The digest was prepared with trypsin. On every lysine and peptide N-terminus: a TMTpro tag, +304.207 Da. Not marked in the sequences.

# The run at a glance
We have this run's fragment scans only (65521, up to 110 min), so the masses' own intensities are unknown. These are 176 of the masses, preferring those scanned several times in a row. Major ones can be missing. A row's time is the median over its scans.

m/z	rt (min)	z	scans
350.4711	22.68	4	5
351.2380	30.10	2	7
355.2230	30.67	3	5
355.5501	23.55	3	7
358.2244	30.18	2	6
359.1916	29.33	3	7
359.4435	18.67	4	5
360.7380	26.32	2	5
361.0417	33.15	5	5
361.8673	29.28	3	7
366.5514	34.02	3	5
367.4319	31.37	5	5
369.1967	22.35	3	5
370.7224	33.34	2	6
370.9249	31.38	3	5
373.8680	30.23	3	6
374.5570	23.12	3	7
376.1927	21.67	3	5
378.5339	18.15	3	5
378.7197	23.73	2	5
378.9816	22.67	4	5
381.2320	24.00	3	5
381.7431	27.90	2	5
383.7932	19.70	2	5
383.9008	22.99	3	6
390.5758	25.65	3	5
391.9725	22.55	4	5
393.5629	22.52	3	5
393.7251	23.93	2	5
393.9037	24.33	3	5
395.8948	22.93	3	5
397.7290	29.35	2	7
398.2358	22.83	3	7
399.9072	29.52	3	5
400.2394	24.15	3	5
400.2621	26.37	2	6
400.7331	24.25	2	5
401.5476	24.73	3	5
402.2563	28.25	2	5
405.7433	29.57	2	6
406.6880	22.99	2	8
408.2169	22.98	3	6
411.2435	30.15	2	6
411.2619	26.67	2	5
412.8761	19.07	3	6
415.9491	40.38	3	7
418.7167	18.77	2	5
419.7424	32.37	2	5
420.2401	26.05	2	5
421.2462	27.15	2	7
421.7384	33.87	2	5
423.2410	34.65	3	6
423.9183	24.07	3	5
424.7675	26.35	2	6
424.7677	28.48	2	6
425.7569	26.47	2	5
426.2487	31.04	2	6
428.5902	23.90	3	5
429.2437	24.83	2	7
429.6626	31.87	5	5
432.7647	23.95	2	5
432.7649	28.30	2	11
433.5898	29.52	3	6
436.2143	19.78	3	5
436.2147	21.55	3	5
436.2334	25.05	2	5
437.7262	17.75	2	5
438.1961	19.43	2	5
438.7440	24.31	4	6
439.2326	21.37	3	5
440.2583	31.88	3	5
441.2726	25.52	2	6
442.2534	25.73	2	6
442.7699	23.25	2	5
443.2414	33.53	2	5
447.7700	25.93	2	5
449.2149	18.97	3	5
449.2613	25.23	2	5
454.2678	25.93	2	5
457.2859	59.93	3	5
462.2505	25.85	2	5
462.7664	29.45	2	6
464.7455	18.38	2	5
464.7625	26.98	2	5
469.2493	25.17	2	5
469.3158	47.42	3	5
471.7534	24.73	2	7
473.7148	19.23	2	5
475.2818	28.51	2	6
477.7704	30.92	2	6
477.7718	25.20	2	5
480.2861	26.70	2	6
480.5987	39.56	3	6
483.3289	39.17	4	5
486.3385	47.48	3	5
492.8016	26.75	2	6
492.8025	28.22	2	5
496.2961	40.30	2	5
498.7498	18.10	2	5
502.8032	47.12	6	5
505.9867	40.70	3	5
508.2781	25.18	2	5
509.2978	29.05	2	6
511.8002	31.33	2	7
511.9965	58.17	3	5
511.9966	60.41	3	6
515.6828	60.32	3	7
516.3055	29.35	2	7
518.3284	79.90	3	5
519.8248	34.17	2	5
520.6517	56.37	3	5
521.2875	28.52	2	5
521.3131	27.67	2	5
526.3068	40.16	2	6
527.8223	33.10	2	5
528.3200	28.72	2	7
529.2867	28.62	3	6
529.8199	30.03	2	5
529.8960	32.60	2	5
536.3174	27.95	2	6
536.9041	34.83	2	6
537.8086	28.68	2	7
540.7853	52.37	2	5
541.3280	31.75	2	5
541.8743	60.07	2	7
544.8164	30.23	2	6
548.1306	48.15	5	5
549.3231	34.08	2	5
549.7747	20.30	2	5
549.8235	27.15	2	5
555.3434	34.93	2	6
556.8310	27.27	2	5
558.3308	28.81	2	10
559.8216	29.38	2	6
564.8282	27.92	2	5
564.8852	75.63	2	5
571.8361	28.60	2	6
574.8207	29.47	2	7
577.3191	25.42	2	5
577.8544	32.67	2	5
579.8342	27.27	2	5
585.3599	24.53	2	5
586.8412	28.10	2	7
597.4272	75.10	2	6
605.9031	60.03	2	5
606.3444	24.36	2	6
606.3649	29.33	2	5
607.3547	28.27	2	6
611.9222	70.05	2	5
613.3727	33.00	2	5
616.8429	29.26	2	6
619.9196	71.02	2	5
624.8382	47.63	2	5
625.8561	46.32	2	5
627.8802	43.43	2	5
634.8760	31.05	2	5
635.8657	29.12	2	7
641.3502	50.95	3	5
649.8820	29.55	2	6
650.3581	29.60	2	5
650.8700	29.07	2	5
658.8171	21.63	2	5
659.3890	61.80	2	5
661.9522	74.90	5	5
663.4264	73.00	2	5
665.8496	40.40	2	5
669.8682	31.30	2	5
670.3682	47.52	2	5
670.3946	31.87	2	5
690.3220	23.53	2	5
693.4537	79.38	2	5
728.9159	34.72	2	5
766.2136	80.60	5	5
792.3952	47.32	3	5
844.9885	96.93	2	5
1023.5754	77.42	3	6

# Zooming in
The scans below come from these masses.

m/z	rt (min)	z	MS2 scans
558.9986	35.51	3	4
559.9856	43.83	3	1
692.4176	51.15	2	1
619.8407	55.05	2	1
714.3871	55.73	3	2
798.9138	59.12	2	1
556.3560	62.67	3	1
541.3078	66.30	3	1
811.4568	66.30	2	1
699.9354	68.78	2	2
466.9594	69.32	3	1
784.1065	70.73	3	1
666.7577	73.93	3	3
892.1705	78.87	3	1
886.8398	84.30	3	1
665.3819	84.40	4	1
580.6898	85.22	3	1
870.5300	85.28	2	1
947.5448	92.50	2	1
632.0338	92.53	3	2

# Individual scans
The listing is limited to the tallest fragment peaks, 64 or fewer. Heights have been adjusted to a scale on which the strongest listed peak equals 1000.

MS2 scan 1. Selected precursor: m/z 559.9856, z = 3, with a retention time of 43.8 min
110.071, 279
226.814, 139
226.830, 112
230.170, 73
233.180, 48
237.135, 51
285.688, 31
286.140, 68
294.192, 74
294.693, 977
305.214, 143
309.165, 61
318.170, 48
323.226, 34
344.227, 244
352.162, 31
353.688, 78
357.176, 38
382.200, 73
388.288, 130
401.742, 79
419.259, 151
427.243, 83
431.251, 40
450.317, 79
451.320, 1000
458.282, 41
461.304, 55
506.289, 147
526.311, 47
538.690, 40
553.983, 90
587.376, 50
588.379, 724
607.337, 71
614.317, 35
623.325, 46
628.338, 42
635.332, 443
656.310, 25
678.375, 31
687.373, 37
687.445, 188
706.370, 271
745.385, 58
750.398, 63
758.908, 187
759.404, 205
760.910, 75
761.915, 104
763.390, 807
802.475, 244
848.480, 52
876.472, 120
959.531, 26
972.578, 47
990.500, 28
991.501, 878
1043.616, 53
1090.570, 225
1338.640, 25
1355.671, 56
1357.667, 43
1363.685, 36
Fragment ions: 110.071: Imm-H, 237.135: VH internal, 286.140: GID internal, 294.693: y2^2+, 305.214: whole tag, 344.227: y3^2+, 352.162: DVH internal, 357.176: AGID internal, 401.742: y4^2+, 419.259: b1, 451.320: y1, 458.282: y5^2+, 506.289: b2, 553.983: precursor-H2O^3+, 588.379: y2, 607.337: a3, 614.317: b9^2+, 635.332: b3, 678.375: a4, 687.445: y3, 706.370: b4, 745.385: b5-H2O, 763.390: b5, 802.475: y4, 848.480: a6, 876.472: b6, 972.578: y6, 991.501: b7, 1043.616: y7, 1090.570: b8
Proposed peptide: NSEAGIDVHK 99%

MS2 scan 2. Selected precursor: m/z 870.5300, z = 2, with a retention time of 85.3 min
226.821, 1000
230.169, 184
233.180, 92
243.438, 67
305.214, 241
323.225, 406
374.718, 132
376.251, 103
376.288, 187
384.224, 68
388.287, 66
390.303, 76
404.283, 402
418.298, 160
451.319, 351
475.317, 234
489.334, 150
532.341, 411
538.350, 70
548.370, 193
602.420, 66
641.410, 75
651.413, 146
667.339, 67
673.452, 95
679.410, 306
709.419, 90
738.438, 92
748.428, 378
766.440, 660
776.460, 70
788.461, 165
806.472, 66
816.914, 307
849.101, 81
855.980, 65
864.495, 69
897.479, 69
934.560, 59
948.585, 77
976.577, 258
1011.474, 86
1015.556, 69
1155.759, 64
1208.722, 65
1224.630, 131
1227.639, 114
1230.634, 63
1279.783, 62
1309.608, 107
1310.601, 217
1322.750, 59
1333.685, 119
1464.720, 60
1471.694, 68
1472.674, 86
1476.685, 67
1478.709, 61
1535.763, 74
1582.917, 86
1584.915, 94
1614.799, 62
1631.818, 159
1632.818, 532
Fragment ions: 305.214: whole tag, 390.303: a1, 418.298: b1, 451.319: y1, 532.341: b2, 538.350: y2, 738.438: y4, 776.460: b4, 1208.722: y8, 1322.750: y9
Proposed peptide: LNPFLLEASK 45%; INPFLLEASK 45%
These differ only by I and L, which have the same mass.

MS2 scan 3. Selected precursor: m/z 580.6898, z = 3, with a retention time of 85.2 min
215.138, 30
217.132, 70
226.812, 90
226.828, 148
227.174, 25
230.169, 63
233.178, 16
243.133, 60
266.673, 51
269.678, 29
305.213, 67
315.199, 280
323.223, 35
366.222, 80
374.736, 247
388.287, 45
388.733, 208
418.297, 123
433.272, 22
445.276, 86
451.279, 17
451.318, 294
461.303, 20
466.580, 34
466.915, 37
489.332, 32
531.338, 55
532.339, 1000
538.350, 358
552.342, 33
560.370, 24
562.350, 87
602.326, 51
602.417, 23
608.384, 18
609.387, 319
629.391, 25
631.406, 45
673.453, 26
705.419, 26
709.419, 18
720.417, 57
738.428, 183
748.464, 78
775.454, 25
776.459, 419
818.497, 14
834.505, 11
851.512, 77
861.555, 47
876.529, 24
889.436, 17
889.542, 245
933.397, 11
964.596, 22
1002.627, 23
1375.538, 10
Fragment ions: 215.138: LE-CO internal, 227.174: LL internal, 243.133: LE internal, 269.678: y2^2+, 305.213: whole tag, 418.297: b1, 451.318: y1, 532.339: b2, 538.350: y2, 609.387: y3, 629.391: b3, 720.417: y4-H2O, 738.428: y4, 748.464: a4, 776.459: b4, 851.512: y5, 889.542: b5, 964.596: y6, 1002.627: b6
Proposed peptide: LNPFLLEASK 50%; INPFLLEASK 50%
These differ only by I and L, which have the same mass.

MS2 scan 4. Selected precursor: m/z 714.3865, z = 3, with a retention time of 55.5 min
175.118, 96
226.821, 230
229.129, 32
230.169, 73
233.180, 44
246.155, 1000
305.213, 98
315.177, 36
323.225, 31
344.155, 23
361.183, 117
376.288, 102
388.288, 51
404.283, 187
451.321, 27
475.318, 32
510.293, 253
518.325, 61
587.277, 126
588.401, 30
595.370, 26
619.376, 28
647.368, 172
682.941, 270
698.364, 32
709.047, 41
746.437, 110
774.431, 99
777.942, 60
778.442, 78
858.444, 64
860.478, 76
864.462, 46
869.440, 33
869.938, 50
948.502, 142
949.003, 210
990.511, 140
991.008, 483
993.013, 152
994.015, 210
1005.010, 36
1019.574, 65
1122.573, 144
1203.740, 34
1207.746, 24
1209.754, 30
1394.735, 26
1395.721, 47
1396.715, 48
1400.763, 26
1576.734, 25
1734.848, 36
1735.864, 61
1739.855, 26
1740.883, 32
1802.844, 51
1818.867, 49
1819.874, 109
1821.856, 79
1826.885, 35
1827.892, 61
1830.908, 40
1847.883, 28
Fragment ions: 175.118: y1, 229.129: y2-NH3, 246.155: y2, 305.213: whole tag, 344.155: y3-NH3, 361.183: y3, 376.288: a1, 404.283: b1, 510.293: y6^2+, 518.325: b2, 587.277: y5, 619.376: a3, 647.368: b3, 698.364: y9^2+, 746.437: b4, 774.431: DKPE internal, 777.942: b8^2+, 778.442: b8^2+ iso1, 860.478: b5, 869.440: y12^2+, 869.938: y12^2+ iso1, 948.502: b11^2+, 949.003: b11^2+ iso1, 1019.574: y6, 1122.573: b7, 1395.721: y9, 1396.715: y9 iso1
Proposed peptide: VNEVNFDKPEN(deam)AR 99%

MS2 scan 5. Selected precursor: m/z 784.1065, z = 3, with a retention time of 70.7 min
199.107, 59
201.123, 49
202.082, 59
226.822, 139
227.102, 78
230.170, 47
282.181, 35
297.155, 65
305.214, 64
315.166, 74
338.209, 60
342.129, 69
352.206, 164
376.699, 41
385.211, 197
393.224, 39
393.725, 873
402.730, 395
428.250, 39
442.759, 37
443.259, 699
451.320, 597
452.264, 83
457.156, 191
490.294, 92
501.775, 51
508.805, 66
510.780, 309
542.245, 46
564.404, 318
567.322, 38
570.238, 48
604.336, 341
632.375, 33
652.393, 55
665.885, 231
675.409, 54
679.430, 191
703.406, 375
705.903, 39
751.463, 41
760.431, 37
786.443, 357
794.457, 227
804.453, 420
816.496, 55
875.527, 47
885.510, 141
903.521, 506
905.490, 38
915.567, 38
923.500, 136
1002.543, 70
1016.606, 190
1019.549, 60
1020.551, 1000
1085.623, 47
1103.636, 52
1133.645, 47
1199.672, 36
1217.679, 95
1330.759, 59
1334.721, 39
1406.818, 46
Fragment ions: 199.107: PE-CO internal, 201.123: VT internal, 202.082: SN internal, 227.102: PE internal, 297.155: NVT-H2O internal, 305.214: whole tag, 315.166: NVT internal, 342.129: PED internal, 428.250: ISNL internal, 451.320: y1, 457.156: PEDD internal, 490.294: b2, 501.775: y6-H2O^2+, 510.780: y6^2+, 564.404: y2, 567.322: y7^2+, 570.238: PEDDI internal, 604.336: b3, 675.409: a4, 679.430: y3, 703.406: b4, 786.443: b5-H2O, 794.457: y4, 804.453: b5, 875.527: a6, 885.510: b6-H2O, 903.521: b6, 905.490: y5-H2O, 923.500: y5, 1002.543: y6-H2O, 1016.606: b7, 1020.551: y6, 1085.623: b8-H2O, 1103.636: b8, 1133.645: y7, 1199.672: b9-H2O, 1217.679: b9, 1330.759: b10, 1334.721: y9
Proposed peptide: GQNVTVISNLPEDDIK 99%

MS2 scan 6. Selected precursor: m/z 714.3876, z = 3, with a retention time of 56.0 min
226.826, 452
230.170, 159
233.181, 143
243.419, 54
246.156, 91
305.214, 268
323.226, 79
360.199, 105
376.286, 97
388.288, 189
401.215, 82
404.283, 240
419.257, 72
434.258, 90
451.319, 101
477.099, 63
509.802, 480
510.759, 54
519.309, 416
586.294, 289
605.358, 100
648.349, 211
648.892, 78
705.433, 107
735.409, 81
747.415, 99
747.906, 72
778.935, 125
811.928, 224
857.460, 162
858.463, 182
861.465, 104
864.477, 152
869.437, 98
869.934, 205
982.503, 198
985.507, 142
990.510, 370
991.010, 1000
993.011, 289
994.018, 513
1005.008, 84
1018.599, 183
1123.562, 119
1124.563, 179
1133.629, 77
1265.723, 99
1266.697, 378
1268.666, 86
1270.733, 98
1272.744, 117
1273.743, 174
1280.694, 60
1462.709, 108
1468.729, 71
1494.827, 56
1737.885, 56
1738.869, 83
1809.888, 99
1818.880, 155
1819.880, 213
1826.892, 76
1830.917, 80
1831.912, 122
Same precursor as scan 4 and at about the same time. A modification may sit on another residue here, which would move the fragments between the two sites. Recurring here: scan 4's b1, y2 and y12^2+.
Fragment ions: 246.156: y2, 305.214: whole tag, 360.199: y3, 376.286: a1, 404.283: b1, 509.802: y6^2+, 519.309: b2, 586.294: y5, 648.349: b3, 747.415: b4, 811.928: y11^2+, 861.465: b5, 869.437: y12^2+, 1018.599: y6, 1123.562: b7, 1133.629: y7, 1280.694: y8, 1737.885: y12
Proposed peptide: VN(deam)EVNFDKPENAR 99%

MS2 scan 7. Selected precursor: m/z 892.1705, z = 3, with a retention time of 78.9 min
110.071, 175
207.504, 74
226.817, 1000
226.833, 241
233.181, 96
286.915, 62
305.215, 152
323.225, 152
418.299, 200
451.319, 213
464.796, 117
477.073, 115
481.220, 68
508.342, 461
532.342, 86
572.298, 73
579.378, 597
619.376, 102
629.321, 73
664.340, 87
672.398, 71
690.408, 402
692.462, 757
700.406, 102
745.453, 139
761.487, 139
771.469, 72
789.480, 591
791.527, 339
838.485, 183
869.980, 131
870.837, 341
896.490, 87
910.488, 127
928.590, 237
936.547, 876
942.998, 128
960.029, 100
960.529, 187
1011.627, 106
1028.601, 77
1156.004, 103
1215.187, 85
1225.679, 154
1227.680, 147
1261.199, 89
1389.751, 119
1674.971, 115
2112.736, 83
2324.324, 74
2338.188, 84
Fragment ions: 110.071: Imm-H, 305.215: whole tag, 418.299: b1, 451.319: y1, 464.796: y6^2+, 508.342: y2, 532.342: b2, 579.378: y3, 619.376: b3, 672.398: b4-H2O, 690.408: b4, 692.462: y4, 700.406: y11^2+, 761.487: a5, 771.469: b5-H2O, 789.480: b5, 791.527: y5, 869.980: y15^2+, 870.837: precursor-CH4SO^3+, 928.590: y6, 936.547: b6, 1011.627: y7-CH4SO, 1389.751: b12, 1674.971: y15-CH4SO
Proposed peptide: LNSAVFPGGQGGPLM(ox)HVIAGK 99%

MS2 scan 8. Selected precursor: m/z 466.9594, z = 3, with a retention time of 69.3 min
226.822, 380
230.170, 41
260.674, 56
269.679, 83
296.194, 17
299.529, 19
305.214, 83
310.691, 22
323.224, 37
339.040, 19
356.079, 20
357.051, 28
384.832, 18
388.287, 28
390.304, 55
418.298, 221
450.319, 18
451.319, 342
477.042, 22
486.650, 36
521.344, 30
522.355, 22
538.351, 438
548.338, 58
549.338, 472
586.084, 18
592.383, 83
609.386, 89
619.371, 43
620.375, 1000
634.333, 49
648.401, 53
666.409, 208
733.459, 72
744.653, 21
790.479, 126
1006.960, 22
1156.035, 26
Fragment ions: 260.674: y2-H2O^2+, 269.679: y2^2+, 296.194: y3-H2O^2+, 305.214: whole tag, 390.304: a1, 418.298: b1, 451.319: y1, 521.344: a2, 538.351: y2, 549.338: b2, 592.383: a3, 609.386: y3, 620.375: b3, 648.401: y4-H2O, 666.409: y4, 733.459: b4, 790.479: b5
Proposed peptide: LMALGASK 99%

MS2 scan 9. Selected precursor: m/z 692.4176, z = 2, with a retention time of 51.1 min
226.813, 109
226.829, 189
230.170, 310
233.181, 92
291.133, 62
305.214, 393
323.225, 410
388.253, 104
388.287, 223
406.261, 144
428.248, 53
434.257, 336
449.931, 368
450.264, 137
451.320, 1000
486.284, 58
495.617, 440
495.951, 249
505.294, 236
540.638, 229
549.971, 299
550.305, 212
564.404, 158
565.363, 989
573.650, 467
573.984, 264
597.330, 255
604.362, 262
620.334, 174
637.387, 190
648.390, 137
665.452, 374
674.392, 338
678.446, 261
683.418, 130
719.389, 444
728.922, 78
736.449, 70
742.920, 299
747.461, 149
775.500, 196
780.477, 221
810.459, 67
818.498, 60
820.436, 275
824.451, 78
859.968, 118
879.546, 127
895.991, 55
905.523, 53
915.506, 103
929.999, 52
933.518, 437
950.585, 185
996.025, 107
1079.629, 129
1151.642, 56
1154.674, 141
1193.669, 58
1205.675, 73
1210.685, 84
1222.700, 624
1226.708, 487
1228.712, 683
Fragment ions: 305.214: whole tag, 406.261: a1, 434.257: b1, 451.320: y1, 505.294: b2, 564.404: y2, 604.362: b3, 665.452: y3, 683.418: precursor-H2O^2+, 719.389: b4, 780.477: y4, 820.436: b5, 879.546: y5, 905.523: a6, 915.506: b6-H2O, 933.518: b6, 950.585: y6
Proposed peptide: EAVDTIK 90%

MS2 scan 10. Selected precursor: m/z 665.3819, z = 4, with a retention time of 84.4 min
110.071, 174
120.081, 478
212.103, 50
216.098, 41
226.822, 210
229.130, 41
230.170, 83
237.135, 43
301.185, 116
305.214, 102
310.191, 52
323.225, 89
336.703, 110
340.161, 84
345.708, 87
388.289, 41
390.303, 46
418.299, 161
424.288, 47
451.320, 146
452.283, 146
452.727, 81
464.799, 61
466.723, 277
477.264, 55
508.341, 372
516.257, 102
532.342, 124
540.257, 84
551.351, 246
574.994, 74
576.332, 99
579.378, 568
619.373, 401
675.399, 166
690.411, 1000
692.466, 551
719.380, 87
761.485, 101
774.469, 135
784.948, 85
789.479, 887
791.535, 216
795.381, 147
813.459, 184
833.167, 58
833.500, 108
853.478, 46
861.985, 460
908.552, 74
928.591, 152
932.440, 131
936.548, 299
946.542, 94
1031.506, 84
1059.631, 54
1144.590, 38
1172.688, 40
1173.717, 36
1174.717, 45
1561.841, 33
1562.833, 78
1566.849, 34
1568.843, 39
Compared with scan 7, the neutral mass is about 15.99 Da lighter. The peaks in common include scan 7's b6, y1, y2, y3, y4, y5, y6 and y6^2+. Moved by the same mass, divided by the ion's charge: scan 7's y15^2+ to 861.985.
Fragment ions: 110.071: Imm-H, 120.081: Imm-F, 212.103: PGG internal, 237.135: HV internal, 305.214: whole tag, 340.161: PGGQ internal, 390.303: a1, 418.299: b1, 451.320: y1, 464.799: y6^2+, 508.341: y2, 532.342: b2, 574.994: y15^3+, 579.378: y3, 619.373: b3, 690.411: b4, 692.466: y4, 761.485: a5, 784.948: y13^2+, 789.479: b5, 791.535: y5, 813.459: y14^2+, 853.478: y15-NH3^2+, 861.985: y15^2+, 908.552: a6, 928.591: y6, 936.548: b6, 1059.631: y7
Proposed peptide: LNSAVFPGGQGGPLMHVIAGK 99%

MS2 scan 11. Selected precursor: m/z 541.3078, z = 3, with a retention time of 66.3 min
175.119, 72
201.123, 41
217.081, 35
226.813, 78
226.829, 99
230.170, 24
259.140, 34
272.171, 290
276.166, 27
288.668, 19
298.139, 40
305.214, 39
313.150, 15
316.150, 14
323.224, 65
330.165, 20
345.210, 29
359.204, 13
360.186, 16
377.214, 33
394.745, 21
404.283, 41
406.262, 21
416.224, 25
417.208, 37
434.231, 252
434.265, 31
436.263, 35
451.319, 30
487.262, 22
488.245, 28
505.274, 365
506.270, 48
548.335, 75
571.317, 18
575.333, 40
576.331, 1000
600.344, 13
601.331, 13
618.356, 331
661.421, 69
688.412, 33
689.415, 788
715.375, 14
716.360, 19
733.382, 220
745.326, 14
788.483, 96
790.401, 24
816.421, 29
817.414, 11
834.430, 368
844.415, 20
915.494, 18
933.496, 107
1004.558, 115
Fragment ions: 175.119: y1, 201.123: VT internal, 217.081: TD internal, 259.140: y2-NH3, 276.166: y2, 298.139: VTD-H2O internal, 305.214: whole tag, 316.150: VTD internal, 330.165: TDI internal, 359.204: y3-H2O, 360.186: y3-NH3, 377.214: y3, 406.262: a1, 416.224: y4-H2O, 417.208: y4-NH3, 434.231: y4, 487.262: y5-H2O, 488.245: y5-NH3, 505.274: y5, 548.335: a3, 576.331: b3, 600.344: y6-H2O, 601.331: y6-NH3, 618.356: y6, 661.421: a4, 689.415: b4, 715.375: y7-H2O, 716.360: y7-NH3, 733.382: y7, 788.483: b5, 816.421: y8-H2O, 834.430: y8, 915.494: y9-H2O, 933.496: y9, 1004.558: b7
Proposed peptide: EAAIVTDIAGTTR 99%

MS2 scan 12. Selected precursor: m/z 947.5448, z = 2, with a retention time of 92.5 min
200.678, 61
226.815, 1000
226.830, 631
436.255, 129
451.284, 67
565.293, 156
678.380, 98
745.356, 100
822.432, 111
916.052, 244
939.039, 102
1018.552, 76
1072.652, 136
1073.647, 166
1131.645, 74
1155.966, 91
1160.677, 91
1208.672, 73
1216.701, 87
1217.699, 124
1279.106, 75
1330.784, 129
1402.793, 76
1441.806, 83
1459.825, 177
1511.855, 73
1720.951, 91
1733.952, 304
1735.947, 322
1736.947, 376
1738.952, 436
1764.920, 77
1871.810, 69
Fragment ions: 436.255: b1, 565.293: b2, 678.380: b3, 822.432: b5, 939.039: precursor-NH3^2+, 1018.552: b7, 1072.652: y10, 1073.647: y10 iso1, 1131.645: b8, 1216.701: y12, 1217.699: y12 iso1, 1441.806: y14-NH3
Proposed peptide: MELGSPVILISAFGR 90%

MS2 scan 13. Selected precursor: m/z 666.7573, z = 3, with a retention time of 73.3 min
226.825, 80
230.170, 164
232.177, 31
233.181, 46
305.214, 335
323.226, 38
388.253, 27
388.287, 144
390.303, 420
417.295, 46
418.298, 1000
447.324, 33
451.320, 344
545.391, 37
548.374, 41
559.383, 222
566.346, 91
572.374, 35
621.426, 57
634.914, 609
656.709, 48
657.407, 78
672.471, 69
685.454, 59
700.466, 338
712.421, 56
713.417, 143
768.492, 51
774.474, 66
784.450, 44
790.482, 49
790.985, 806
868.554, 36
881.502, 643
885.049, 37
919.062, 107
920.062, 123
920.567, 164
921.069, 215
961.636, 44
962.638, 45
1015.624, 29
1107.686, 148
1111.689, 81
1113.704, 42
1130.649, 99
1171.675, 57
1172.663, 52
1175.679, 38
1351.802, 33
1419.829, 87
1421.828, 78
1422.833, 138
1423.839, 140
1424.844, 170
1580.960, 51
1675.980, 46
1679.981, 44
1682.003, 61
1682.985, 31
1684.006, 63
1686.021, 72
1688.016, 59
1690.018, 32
Fragment ions: 305.214: whole tag, 390.303: a1, 418.298: b1, 451.320: y1, 559.383: b5^2+, 566.346: y2, 572.374: b3, 634.914: b7-NH3^2+, 657.407: y6^2+, 685.454: b4, 700.466: PGLK internal, 713.417: y3, 774.474: b9^2+, 784.450: y4, 790.985: y9^2+, 868.554: PGLKPA internal, 881.502: y5, 1580.960: y9
Proposed peptide: IPGLKPAFDK 99%

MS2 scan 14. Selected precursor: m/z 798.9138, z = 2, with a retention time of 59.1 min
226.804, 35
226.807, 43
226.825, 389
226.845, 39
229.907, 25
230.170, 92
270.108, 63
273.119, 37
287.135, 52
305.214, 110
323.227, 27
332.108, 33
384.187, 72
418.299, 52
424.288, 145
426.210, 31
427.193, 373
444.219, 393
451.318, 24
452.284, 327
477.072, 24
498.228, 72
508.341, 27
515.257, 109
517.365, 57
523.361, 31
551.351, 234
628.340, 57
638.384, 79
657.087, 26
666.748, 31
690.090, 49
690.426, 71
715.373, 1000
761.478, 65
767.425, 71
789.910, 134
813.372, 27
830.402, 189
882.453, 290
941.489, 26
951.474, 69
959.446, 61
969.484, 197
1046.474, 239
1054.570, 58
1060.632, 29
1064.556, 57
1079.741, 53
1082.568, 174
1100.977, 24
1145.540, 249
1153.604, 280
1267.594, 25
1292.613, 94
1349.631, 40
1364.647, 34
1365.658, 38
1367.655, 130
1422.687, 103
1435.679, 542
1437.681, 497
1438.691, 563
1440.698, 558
Fragment ions: 270.108: PGD internal, 273.119: y2-NH3, 305.214: whole tag, 332.108: SED internal, 424.288: a1, 426.210: y4-H2O, 427.193: y4-NH3, 444.219: y4, 452.284: b1, 498.228: y5-NH3, 515.257: y5, 523.361: a2, 551.351: b2, 628.340: y6, 638.384: b3, 715.373: y7, 767.425: b4, 789.910: precursor-H2O^2+, 813.372: y8-NH3, 830.402: y8, 882.453: b5, 941.489: a6, 951.474: b6-H2O, 959.446: y9, 969.484: b6, 1046.474: y10, 1054.570: a7, 1064.556: b7-H2O, 1082.568: b7, 1145.540: y11, 1153.604: b8
Proposed peptide: FVSEDSLAPGDR 99%

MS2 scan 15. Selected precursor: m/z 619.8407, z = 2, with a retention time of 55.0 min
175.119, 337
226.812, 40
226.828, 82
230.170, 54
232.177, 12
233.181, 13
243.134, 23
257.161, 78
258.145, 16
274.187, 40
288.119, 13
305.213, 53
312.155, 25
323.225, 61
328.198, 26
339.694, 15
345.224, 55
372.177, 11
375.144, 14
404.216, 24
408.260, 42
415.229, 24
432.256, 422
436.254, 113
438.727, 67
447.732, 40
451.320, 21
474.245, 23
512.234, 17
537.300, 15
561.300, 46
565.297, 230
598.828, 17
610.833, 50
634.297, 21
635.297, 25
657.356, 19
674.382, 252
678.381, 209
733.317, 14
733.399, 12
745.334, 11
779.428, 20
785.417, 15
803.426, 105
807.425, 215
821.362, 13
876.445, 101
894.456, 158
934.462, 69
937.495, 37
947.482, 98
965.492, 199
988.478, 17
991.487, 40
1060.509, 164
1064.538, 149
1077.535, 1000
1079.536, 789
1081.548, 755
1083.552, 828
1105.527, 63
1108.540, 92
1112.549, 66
Fragment ions: 175.119: y1, 257.161: y2-NH3, 258.145: SAV internal, 274.187: y2, 288.119: ESA internal, 305.213: whole tag, 328.198: y3-NH3, 345.224: y3, 372.177: ELE internal, 408.260: a1, 415.229: y4-NH3, 432.256: y4, 436.254: b1, 537.300: a2, 561.300: y5, 565.297: b2, 610.833: precursor-H2O^2+, 657.356: y6-NH3, 674.382: y6, 678.381: b3, 779.428: a4, 785.417: y7-H2O, 803.426: y7, 807.425: b4, 876.445: b5-H2O, 894.456: b5, 937.495: a6, 947.482: b6-H2O, 965.492: b6
Proposed peptide: MELESAVR 99%

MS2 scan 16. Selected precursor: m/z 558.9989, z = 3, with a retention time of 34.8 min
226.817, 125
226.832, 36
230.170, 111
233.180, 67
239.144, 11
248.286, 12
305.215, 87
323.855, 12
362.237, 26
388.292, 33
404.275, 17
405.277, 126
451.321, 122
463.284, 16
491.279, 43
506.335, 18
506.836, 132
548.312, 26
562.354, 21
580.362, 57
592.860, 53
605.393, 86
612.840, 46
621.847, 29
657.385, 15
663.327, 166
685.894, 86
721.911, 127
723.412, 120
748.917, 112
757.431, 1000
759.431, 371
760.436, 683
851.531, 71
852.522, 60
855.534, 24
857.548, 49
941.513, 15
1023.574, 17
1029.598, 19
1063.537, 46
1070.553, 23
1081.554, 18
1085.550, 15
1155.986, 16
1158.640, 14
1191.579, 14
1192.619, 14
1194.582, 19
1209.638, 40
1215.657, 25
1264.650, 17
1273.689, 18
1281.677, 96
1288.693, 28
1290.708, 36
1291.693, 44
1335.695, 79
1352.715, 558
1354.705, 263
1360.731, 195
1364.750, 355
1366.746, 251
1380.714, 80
Fragment ions: 305.215: whole tag, 362.237: b1, 451.321: y1, 463.284: a2, 491.279: b2, 506.836: y3^2+, 562.354: y2-H2O, 580.362: y2, 592.860: y5^2+, 612.840: b6^2+, 657.385: y6^2+, 663.327: b4
Proposed peptide: GEGDKEK 90%

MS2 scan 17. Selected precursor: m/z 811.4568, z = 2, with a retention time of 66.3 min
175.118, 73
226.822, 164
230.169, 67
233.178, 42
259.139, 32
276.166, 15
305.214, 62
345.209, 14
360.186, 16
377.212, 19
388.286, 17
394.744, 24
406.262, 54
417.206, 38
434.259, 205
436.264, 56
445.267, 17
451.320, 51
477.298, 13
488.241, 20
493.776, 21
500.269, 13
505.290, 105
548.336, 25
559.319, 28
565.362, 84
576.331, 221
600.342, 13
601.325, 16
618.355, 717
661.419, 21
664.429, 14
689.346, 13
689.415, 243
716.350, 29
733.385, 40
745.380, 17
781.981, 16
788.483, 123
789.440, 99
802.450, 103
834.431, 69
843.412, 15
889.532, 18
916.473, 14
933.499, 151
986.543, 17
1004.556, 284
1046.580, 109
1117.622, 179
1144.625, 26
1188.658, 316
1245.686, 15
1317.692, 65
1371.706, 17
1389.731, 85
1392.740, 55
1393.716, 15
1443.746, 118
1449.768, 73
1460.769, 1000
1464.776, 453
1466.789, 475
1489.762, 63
Same neutral mass as scan 11, in a different charge state and at about the same time. Recurring here: scan 11's b7, y1, y2, y3, y6, y7, y8 and y9.
Fragment ions: 175.118: y1, 259.139: y2-NH3, 276.166: y2, 305.214: whole tag, 360.186: y3-NH3, 377.212: y3, 406.262: a1, 417.206: y4-NH3, 434.259: b1, 477.298: a2, 488.241: y5-NH3, 505.290: b2, 548.336: a3, 559.319: y11^2+, 576.331: b3, 600.342: y6-H2O, 601.325: y6-NH3, 618.355: y6, 661.419: a4, 689.415: b4, 716.350: y7-NH3, 733.385: y7, 788.483: b5, 802.450: precursor-H2O^2+, 834.431: y8, 889.532: b6, 916.473: y9-NH3, 933.499: y9, 986.543: b7-H2O, 1004.556: b7, 1046.580: y10, 1245.686: b10
Proposed peptide: EAAIVTDIAGTTR 99%

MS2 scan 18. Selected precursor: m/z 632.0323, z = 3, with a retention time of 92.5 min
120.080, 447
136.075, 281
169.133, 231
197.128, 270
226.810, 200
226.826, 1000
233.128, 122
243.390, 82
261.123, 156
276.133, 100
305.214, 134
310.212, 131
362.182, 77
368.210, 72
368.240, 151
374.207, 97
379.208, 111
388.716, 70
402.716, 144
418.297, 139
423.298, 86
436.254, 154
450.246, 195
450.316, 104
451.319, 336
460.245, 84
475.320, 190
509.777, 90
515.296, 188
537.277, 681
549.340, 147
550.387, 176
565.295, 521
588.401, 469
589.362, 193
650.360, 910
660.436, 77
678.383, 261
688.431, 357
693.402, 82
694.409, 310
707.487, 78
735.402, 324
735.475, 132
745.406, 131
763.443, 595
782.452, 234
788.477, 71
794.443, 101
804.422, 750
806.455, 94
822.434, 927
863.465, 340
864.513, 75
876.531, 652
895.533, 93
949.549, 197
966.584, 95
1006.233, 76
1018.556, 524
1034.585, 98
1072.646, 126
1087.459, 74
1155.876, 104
Same neutral mass as scan 12, in a different charge state and at about the same time. Shared peaks include that scan's b1, b2, b3, b5, b7 and y10.
Fragment ions: 120.080: Imm-F, 169.133: PV-CO internal, 197.128: PV internal, 276.133: AFG internal, 305.214: whole tag, 310.212: PVI internal, 362.182: y3-NH3, 379.208: y3, 423.298: PVIL internal, 436.254: b1, 450.246: y4, 537.277: y5, 565.295: b2, 650.360: y6, 678.383: b3, 735.402: b4, 763.443: y7, 794.443: a5, 804.422: b5-H2O, 822.434: b5, 876.531: y8, 1018.556: b7, 1072.646: y10
Proposed peptide: MELGSPVILISAFGR 99%

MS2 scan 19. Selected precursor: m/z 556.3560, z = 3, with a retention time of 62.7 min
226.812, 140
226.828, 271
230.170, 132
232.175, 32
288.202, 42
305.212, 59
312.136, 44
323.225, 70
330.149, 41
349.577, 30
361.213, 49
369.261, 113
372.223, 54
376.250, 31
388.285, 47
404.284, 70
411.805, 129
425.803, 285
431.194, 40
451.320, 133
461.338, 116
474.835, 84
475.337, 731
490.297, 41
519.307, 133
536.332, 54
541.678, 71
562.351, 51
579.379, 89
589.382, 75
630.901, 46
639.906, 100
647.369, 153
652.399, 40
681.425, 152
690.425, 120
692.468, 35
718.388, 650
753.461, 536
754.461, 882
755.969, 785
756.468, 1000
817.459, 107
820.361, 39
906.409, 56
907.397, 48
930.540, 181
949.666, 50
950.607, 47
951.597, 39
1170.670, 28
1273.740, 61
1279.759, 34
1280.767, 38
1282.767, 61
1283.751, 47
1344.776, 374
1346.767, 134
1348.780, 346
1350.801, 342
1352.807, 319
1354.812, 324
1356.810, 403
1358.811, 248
Fragment ions: 288.202: y2, 305.212: whole tag, 312.136: PMT-H2O internal, 330.149: PMT internal, 369.261: b1^2+, 372.223: y3-NH3, 425.803: b2^2+, 431.194: PMTT internal, 475.337: b3^2+, 490.297: y4, 589.382: b5^2+, 630.901: b6-H2O^2+, 639.906: b6^2+, 681.425: b7-H2O^2+, 690.425: b7^2+, 718.388: y6, 817.459: y7, 930.540: y8, 949.666: b3
Proposed peptide: KLVPMTTIR 99%

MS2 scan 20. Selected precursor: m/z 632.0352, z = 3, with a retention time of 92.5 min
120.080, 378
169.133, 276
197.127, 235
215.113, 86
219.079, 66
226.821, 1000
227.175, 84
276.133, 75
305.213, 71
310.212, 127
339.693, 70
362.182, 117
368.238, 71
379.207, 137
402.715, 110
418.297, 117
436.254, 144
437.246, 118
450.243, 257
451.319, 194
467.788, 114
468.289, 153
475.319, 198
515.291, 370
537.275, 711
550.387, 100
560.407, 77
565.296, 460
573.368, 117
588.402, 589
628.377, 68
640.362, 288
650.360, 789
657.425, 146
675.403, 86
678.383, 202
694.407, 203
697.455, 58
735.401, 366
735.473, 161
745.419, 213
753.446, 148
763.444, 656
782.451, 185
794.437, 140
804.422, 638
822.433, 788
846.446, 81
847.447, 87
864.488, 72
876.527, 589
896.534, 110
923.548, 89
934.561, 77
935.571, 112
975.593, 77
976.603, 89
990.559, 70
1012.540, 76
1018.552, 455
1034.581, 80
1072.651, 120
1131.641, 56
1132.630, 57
The same precursor as scan 18 and at about the same time. The peaks in common include that scan's b7, y3, y4, y5, y6, y7, y8 and y10.
Fragment ions: 120.080: Imm-F, 169.133: PV-CO internal, 197.127: PV internal, 215.113: y2-NH3, 227.175: IL internal, 276.133: AFG internal, 305.213: whole tag, 310.212: PVI internal, 362.182: y3-NH3, 379.207: y3, 436.254: b1, 450.243: y4, 537.275: y5, 565.296: b2, 650.360: y6, 678.383: b3, 735.401: b4, 763.444: y7, 794.437: a5, 804.422: b5-H2O, 822.433: b5, 876.527: y8, 975.593: y9, 976.603: y9 iso1, 990.559: a7, 1018.552: b7, 1072.651: y10, 1131.641: b8
Proposed peptide: MELGSPVILISAFGR 90%

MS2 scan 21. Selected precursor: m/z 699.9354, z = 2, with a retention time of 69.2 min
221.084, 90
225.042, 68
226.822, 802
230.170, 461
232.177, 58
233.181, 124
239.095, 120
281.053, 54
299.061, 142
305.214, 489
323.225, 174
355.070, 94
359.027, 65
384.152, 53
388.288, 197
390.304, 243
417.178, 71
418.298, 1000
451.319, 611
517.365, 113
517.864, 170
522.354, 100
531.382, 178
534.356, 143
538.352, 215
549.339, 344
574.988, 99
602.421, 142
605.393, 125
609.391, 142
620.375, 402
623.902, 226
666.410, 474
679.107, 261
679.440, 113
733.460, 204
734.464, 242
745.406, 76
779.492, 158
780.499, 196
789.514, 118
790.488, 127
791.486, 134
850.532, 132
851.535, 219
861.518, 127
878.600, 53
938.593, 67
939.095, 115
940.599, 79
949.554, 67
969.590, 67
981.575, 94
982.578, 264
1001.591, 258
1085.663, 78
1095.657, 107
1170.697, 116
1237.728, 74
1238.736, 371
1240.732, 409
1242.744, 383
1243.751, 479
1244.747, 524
Same neutral mass as scan 8, in a different charge state and at about the same time. Recurring here: scan 8's b2, b3, b4, b5, y1, y2, y3 and y4.
Fragment ions: 305.214: whole tag, 390.304: a1, 418.298: b1, 451.319: y1, 538.352: y2, 549.339: b2, 609.391: y3, 620.375: b3, 666.410: y4, 733.460: b4, 779.492: y5, 790.488: b5, 850.532: y6, 861.518: b6, 981.575: y7
Proposed peptide: LMALGASK 99%

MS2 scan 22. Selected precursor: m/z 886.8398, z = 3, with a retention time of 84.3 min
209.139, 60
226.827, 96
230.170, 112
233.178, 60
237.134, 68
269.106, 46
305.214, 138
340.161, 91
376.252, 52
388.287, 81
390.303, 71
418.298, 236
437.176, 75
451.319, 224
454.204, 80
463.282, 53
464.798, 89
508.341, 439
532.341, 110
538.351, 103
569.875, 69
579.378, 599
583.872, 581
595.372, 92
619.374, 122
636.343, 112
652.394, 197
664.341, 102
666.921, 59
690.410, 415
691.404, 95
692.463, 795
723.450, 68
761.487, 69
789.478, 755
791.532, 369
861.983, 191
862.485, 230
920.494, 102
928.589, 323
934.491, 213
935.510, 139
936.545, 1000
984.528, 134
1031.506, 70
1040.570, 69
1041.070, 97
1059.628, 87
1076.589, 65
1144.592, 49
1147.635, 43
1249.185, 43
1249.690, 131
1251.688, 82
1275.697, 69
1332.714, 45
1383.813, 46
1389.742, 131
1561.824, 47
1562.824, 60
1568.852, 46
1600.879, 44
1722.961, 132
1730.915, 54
The same neutral mass as scan 10, at another charge and at about the same time. The peaks in common include scan 10's y2, y3, y4, y5, y6, y6^2+, y7 and y15^2+.
Fragment ions: 209.139: HV-CO internal, 237.134: HV internal, 269.106: MH internal, 305.214: whole tag, 340.161: PGGQ internal, 390.303: a1, 418.298: b1, 451.319: y1, 454.204: PGGQGG internal, 464.798: y6^2+, 508.341: y2, 532.341: b2, 579.378: y3, 619.374: b3, 690.410: b4, 692.463: y4, 761.487: a5, 789.478: b5, 791.532: y5, 861.983: y15^2+, 862.485: y15^2+ iso1, 928.589: y6, 934.491: b16^2+, 935.510: y16^2+, 936.545: b6, 1040.570: b18^2+, 1041.070: b18^2+ iso1, 1059.628: y7, 1147.635: b9, 1275.697: b10, 1332.714: b11, 1383.813: y11, 1389.742: b12, 1722.961: y15, 1730.915: b15
Proposed peptide: LNSAVFPGGQGGPLMHVIAGK 99%

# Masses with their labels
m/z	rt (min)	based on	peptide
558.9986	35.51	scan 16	GEGDKEK
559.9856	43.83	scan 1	NSEAGIDVHK
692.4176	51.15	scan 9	EAVDTIK
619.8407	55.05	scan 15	MELESAVR
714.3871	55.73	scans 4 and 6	VNEVNFDKPEN(deam)AR
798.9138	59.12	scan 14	FVSEDSLAPGDR
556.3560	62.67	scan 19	KLVPMTTIR
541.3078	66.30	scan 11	EAAIVTDIAGTTR
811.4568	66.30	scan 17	EAAIVTDIAGTTR
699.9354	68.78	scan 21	LMALGASK
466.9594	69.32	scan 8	LMALGASK
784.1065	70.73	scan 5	GQNVTVISNLPEDDIK
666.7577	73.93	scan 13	IPGLKPAFDK
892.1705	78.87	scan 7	LNSAVFPGGQGGPLM(ox)HVIAGK
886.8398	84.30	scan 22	LNSAVFPGGQGGPLMHVIAGK
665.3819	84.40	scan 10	LNSAVFPGGQGGPLMHVIAGK
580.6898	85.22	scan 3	LNPFLLEASK (I or L uncertain)
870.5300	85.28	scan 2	LNPFLLEASK (I or L uncertain)
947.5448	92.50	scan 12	MELGSPVILISAFGR
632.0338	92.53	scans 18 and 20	MELGSPVILISAFGR